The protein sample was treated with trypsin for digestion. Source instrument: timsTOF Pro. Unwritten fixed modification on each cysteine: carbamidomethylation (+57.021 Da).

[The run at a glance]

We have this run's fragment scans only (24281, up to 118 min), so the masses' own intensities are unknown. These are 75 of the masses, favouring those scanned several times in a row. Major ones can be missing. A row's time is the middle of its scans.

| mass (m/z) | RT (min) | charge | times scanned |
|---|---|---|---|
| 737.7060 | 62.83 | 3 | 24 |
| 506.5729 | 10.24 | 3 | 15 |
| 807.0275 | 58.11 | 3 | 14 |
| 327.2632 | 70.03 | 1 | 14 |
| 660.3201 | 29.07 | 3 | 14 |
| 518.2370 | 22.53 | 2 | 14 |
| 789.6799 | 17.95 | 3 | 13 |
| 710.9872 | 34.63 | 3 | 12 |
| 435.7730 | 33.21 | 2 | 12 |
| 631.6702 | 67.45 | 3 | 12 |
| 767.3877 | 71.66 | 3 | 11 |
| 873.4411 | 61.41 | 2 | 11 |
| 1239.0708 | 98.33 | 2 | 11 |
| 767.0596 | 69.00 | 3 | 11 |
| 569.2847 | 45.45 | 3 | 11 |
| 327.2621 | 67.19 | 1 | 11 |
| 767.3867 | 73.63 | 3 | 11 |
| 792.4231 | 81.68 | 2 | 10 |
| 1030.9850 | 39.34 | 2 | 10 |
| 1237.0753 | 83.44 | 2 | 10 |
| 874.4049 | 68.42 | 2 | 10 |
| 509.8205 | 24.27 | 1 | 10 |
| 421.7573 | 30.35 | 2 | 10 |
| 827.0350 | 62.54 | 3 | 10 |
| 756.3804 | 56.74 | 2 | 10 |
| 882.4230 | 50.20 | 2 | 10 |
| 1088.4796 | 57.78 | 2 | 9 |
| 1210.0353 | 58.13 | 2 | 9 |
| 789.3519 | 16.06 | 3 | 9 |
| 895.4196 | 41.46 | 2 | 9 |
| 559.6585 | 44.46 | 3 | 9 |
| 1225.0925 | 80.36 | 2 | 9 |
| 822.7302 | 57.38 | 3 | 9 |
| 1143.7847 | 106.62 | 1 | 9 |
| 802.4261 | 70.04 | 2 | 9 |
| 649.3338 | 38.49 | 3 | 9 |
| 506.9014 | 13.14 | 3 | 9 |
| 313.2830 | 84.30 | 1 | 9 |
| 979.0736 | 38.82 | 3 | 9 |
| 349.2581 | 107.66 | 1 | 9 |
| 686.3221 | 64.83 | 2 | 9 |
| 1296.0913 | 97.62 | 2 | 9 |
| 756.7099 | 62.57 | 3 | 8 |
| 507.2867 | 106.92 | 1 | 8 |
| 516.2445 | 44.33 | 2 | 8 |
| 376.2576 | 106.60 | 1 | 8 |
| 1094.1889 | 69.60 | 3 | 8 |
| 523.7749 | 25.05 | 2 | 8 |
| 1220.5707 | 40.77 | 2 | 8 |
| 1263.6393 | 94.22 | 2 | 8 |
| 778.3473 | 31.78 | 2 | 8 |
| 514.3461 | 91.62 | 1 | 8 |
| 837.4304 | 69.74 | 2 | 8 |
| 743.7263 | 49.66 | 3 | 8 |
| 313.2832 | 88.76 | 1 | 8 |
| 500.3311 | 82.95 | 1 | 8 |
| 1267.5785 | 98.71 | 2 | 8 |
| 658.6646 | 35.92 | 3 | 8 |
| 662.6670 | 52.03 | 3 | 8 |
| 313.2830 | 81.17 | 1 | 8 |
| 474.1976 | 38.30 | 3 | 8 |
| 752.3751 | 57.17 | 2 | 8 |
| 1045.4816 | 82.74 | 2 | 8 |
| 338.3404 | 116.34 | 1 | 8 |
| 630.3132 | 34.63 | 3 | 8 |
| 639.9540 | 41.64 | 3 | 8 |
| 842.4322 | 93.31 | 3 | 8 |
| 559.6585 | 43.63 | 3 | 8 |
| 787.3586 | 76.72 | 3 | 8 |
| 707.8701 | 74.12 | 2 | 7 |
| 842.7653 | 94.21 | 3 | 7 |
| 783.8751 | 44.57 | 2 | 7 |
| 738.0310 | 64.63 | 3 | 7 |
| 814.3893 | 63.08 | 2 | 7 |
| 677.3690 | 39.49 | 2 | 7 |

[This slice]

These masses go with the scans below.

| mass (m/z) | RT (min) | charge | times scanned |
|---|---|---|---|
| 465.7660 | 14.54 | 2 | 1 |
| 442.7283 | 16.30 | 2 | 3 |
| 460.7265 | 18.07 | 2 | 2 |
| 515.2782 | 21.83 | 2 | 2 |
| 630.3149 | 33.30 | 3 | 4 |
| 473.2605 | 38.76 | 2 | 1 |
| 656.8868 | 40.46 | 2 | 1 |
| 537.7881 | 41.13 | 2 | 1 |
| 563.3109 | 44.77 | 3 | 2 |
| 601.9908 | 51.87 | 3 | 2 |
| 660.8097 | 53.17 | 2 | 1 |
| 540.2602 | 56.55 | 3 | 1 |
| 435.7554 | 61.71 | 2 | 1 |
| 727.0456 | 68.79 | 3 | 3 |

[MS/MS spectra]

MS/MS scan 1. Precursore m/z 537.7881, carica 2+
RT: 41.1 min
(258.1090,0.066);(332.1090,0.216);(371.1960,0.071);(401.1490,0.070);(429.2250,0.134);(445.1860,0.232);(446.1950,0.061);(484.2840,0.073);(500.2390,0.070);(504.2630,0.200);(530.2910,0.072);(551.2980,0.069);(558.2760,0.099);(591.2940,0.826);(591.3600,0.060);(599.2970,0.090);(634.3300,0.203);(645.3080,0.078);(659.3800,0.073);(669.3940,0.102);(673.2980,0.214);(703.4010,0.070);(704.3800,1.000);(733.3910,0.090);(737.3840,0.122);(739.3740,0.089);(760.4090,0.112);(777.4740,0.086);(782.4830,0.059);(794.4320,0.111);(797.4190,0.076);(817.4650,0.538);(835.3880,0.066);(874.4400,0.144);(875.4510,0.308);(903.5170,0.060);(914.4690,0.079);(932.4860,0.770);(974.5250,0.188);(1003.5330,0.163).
Fragment annotation: y4 504.2630, y5 591.2940, y6 704.3800, y7 817.4650, y8 932.4860, y9 1003.5330, b3 258.1090, b4 371.1960, b5 484.2840, y8-H2O 914.4690, int SDE 332.1090
Plausible peptides: {"AADIISDEIK": "99%"}

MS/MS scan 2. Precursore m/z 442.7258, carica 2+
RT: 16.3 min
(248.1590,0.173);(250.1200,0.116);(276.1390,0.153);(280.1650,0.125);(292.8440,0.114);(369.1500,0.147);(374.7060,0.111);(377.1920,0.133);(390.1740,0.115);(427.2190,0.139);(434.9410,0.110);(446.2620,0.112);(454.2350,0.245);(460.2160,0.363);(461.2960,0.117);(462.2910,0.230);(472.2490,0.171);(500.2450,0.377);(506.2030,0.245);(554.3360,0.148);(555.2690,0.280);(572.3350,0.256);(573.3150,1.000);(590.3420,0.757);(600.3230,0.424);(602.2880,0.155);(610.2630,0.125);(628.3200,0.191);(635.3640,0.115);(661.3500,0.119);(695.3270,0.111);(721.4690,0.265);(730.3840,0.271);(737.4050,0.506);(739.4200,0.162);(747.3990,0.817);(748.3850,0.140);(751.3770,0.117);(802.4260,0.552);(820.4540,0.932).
Fragment annotation: y2 248.1590, y4 462.2910, y5 590.3420, y6 737.4050, y5-H2O 572.3350, y5-NH3 573.3150, b4-CH4SO 460.2160, b4-H2O 506.2030
Plausible peptides: {"M(ox)FQTITK": "98%"}

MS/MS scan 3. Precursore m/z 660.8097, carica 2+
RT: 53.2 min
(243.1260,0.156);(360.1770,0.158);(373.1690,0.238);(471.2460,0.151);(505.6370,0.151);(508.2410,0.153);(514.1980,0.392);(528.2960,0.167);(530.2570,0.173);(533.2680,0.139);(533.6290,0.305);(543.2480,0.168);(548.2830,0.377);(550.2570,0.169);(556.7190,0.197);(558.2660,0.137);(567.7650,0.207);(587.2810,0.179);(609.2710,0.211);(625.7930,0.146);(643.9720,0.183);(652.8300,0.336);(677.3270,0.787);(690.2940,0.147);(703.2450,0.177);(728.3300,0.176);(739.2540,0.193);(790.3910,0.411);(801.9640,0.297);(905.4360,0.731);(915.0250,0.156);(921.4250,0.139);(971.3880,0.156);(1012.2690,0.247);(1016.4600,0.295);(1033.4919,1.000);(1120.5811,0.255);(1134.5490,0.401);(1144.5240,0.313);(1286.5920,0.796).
Fragment annotation: y4 548.2830, y5 677.3270, y7 905.4360, y8 1033.4919, y9 1134.5490, y9++ 567.7650, y8-NH3 1016.4600, y8-H2O++ 508.2410, b4-NH3 514.1980
Plausible peptides: {"WTQDLEFEPR": "99%"}

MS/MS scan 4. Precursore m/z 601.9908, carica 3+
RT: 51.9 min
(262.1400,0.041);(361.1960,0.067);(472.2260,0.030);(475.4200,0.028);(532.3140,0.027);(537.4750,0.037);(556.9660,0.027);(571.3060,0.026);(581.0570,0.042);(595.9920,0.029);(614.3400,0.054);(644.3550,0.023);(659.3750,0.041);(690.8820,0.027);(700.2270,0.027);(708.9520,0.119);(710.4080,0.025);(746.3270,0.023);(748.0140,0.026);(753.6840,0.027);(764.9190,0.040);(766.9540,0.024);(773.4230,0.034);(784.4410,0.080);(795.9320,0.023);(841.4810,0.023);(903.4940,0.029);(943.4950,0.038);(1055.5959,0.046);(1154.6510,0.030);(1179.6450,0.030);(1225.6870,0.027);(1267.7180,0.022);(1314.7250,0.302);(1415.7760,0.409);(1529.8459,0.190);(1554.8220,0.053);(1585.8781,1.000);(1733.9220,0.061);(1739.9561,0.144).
Fragment annotation: y2 262.1400, y12 1314.7250, y13 1415.7760, y15 1585.8781, y15-H2O++ 784.4410, b5-H2O 472.2260, precursor-H2O+++ 595.9920
Plausible peptides: {"AM(ox)GITSGRLQELGLVDK": "60%", "another sequence or form": "40%"}

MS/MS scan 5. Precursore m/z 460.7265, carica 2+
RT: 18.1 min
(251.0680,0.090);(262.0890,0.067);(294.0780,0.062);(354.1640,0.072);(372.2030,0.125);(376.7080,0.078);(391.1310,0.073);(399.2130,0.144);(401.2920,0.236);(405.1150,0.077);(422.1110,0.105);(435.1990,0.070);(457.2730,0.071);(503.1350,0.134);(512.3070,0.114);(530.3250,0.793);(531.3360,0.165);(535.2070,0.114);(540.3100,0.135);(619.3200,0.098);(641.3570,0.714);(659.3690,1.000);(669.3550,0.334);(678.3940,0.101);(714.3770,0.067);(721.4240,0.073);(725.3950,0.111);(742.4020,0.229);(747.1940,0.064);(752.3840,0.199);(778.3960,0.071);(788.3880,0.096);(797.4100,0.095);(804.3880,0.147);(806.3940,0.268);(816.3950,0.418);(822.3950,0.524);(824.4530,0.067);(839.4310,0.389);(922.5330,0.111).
Fragment annotation: y3 401.2920, y4 530.3250, y5 659.3690, y6 806.3940, b2 262.0890, b3 391.1310, y5-H2O 641.3570, y6-H2O 788.3880, b4-NH3 503.1350
Plausible peptides: {"NM(ox)EELIR": "95%"}

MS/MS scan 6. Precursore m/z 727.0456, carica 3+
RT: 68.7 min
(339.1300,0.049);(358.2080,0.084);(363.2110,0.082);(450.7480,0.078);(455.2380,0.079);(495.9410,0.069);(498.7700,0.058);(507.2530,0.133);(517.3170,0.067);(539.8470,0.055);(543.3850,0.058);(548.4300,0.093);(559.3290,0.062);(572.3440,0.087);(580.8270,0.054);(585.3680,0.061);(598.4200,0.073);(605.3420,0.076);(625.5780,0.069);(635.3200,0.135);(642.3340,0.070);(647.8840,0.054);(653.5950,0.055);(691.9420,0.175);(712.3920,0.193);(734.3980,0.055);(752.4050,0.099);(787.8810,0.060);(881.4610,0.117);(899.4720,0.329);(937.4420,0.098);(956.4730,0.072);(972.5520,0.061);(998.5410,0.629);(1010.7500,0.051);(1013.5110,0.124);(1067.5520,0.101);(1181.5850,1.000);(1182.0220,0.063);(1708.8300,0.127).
Fragment annotation: y3 358.2080, y7 712.3920, y9 956.4730, y10 1013.5110, y10++ 507.2530, y12 1181.5850, b4 455.2380, b7 752.4050, b8 899.4720, b9 998.5410, b17 1708.8300, b6-H2O 635.3200, b7-H2O 734.3980, b8-H2O 881.4610
Plausible peptides: {"FGHLPTVFVPAGPM(ox)PSGLPNK": "90%"}

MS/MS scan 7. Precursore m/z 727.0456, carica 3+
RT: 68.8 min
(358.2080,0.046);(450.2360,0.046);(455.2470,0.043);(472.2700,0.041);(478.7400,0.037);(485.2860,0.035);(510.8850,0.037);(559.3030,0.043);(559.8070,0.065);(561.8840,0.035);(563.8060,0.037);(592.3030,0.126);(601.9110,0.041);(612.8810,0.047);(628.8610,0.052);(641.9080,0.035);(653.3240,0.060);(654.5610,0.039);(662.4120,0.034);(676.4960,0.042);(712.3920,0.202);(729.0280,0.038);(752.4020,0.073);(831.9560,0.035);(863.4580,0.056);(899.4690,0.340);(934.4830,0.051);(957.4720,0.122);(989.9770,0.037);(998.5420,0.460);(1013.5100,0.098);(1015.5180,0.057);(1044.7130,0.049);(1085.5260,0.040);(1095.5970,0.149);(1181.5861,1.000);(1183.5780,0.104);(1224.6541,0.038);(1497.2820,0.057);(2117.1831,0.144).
Same precursor as scan 6 and at about the same time. Recurring here: that scan's b4, b7, b8, b9, y3, y7, y10 and y12.
Fragment annotation: y3 358.2080, y7 712.3920, y9++ 478.7400, y10 1013.5100, y12 1181.5861, b4 455.2470, b6 653.3240, b7 752.4020, b8 899.4690, b8++ 450.2360, b9 998.5420, b10 1095.5970
Plausible peptides: {"FGHLPTVFVPAGPM(ox)PSGLPNK": "90%"}

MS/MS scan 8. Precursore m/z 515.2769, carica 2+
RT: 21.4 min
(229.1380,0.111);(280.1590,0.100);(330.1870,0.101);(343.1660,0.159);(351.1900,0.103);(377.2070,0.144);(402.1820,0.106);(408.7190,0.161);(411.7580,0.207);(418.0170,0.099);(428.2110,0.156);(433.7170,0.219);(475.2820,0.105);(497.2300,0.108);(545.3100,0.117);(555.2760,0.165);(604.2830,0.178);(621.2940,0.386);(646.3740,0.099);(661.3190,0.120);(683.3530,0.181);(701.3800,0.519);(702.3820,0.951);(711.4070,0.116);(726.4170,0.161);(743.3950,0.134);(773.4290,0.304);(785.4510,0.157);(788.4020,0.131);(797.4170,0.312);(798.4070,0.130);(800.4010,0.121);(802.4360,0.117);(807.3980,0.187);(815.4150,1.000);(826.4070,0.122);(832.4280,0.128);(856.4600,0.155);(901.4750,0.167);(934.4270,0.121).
Fragment annotation: y3 377.2070, y6 701.3800, y6++ 351.1900, y7 815.4150, y7-H2O 797.4170, y7-NH3 798.4070, int PNITE 555.2760
Plausible peptides: {"TINPNITEK": "50%", "another sequence or form": "50%"}

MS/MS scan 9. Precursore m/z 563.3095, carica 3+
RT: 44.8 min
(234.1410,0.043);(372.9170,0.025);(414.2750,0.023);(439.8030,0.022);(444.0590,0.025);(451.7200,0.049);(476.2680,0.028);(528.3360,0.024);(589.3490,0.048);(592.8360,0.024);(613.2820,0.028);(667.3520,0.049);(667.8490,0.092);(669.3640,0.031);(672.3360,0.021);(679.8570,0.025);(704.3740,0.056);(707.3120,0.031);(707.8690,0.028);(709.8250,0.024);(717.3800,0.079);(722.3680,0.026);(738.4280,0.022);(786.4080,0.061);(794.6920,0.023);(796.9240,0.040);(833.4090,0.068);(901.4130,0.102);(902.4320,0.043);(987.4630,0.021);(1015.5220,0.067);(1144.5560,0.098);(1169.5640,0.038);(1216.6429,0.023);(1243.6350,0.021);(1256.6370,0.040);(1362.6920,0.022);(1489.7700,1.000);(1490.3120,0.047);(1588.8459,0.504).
Fragment annotation: y2 234.1410, y4 476.2680, y5 589.3490, y6 704.3740, y7 833.4090, y12++ 667.3520, y14 1489.7700, y15 1588.8459, y13-H2O++ 707.8690, y15-NH3++ 786.4080, b8-H2O 738.4280
Plausible peptides: {"VVGVTRGSVEDLELSK": "99%"}

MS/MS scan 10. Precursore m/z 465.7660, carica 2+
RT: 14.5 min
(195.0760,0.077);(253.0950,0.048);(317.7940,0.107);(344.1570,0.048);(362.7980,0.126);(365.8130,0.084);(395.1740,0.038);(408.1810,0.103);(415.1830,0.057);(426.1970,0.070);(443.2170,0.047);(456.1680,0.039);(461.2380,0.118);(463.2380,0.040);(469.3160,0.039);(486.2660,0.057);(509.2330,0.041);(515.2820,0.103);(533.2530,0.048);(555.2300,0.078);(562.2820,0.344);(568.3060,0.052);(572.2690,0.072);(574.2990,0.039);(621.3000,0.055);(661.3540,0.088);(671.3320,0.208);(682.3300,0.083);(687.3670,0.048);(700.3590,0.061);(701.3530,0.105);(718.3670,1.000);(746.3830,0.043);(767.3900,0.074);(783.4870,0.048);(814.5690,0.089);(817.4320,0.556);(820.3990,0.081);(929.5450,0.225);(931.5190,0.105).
Fragment annotation: y4 461.2380, y5 562.2820, y6 661.3540, y7 718.3670, y8 817.4320, y4-H2O 443.2170, y7-H2O 700.3590, y7-NH3 701.3530, b8-NH3 767.3900
Plausible peptides: {"LVGVTQGEK": "99%"}

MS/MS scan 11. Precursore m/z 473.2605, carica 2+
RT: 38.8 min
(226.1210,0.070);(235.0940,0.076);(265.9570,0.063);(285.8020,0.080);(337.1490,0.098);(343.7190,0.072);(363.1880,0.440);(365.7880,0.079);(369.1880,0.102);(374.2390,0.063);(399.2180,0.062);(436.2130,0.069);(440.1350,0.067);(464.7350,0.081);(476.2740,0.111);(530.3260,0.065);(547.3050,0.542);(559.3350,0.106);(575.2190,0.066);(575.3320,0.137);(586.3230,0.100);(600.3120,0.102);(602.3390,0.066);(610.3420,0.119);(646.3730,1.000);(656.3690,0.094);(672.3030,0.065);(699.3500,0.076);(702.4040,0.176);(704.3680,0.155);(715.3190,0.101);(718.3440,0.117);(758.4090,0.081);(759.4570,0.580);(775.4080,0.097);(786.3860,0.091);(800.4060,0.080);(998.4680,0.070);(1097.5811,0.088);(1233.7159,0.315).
Fragment annotation: y5 547.3050, y6 646.3730, y7 759.4570
Plausible peptides: {"ADIVLAGMR": "99%"}

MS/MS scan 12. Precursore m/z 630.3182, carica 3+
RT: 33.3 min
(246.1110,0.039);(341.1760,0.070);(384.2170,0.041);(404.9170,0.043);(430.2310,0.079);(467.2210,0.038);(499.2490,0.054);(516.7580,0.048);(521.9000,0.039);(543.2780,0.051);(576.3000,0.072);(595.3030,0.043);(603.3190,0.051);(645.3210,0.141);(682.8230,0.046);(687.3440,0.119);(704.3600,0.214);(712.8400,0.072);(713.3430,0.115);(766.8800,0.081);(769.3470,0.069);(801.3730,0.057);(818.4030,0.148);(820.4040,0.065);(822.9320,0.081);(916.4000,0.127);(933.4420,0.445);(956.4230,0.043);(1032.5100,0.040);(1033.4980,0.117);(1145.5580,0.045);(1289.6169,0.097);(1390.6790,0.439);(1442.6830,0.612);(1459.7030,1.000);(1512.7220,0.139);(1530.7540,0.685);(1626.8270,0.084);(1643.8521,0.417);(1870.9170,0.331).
Fragment annotation: no assignments
Plausible peptides: not identified

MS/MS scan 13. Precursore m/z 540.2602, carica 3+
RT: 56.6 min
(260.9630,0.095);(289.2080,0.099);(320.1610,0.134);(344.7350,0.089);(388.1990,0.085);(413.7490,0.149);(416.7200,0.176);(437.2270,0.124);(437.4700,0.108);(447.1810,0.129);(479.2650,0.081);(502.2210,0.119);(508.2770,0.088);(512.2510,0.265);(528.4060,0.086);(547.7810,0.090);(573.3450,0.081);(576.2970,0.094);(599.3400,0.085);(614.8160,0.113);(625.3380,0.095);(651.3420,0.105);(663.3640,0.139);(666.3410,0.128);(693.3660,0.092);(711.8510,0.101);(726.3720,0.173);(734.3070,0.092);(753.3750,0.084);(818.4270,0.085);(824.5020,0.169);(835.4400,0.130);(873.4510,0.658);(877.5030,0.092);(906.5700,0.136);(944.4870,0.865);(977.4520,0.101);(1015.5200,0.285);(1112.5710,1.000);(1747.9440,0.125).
Fragment annotation: y4 512.2510, y5 625.3380, y6 726.3720, y7 873.4510, y7++ 437.2270, y8 944.4870, y9 1015.5200, y10 1112.5710, y10-H2O++ 547.7810, int YDPA 447.1810
Plausible peptides: {"IDYDPAAFTLHAER": "90%"}

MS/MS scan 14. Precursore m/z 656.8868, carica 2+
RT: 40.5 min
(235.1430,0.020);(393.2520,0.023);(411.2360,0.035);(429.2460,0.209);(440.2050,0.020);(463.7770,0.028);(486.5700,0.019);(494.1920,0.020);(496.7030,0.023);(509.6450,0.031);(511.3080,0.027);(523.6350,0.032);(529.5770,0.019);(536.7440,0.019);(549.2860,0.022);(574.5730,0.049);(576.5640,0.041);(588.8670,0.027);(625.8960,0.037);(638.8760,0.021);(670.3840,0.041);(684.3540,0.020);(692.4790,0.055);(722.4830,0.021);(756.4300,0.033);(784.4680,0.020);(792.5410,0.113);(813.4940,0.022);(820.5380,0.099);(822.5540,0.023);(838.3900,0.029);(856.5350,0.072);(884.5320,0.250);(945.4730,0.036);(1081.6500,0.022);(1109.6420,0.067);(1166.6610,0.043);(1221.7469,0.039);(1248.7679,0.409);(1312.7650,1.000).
Fragment annotation: y5 429.2460, y8 670.3840, b7 813.4940, b8 884.5320, b11 1109.6420, b12 1166.6610, b6-CH4SO 692.4790, b8-CH4SO 820.5380, a8 856.5350, a11 1081.6500, precursor 1312.7650
Plausible peptides: {"M(ox)RIILLGAPGAGK": "90%"}

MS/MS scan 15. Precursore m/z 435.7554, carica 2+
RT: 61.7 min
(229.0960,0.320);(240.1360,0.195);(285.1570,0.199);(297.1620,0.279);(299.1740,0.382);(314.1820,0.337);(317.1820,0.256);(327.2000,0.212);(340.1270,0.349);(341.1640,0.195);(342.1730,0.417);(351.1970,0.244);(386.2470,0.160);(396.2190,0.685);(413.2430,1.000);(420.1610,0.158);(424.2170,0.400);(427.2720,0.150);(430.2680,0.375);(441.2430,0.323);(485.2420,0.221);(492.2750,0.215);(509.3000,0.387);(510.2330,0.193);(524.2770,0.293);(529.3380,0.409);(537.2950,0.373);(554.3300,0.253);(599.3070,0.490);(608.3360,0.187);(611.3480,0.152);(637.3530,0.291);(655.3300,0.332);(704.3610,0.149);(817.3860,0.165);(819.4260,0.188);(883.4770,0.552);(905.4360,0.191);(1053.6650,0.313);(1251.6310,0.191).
Fragment annotation: y3 317.1820, y4 430.2680, y5 529.3380, b3 229.0960, b4 342.1730, b5 441.2430, b6 554.3300, y3-H2O 299.1740, y4-NH3 413.2430, b5-NH3 424.2170, b6-NH3 537.2950, a4 314.1820, int GNI 285.1570, int NIV 327.2000
Plausible peptides: {"GGNIVIQGL": "98%"}

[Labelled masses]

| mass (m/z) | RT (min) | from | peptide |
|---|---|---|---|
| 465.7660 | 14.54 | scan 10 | LVGVTQGEK |
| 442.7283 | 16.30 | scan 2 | M(ox)FQTITK |
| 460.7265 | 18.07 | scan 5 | NM(ox)EELIR |
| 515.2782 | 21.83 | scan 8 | TINPNITEK (uncertain) |
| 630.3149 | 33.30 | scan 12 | no label |
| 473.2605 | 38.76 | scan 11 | ADIVLAGMR |
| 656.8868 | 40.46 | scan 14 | M(ox)RIILLGAPGAGK |
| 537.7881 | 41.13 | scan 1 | AADIISDEIK |
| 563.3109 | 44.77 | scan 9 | VVGVTRGSVEDLELSK |
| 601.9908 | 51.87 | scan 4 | AM(ox)GITSGRLQELGLVDK (uncertain) |
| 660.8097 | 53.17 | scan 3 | WTQDLEFEPR |
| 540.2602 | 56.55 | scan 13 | IDYDPAAFTLHAER |
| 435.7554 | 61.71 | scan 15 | GGNIVIQGL |
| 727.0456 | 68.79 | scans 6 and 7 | FGHLPTVFVPAGPM(ox)PSGLPNK |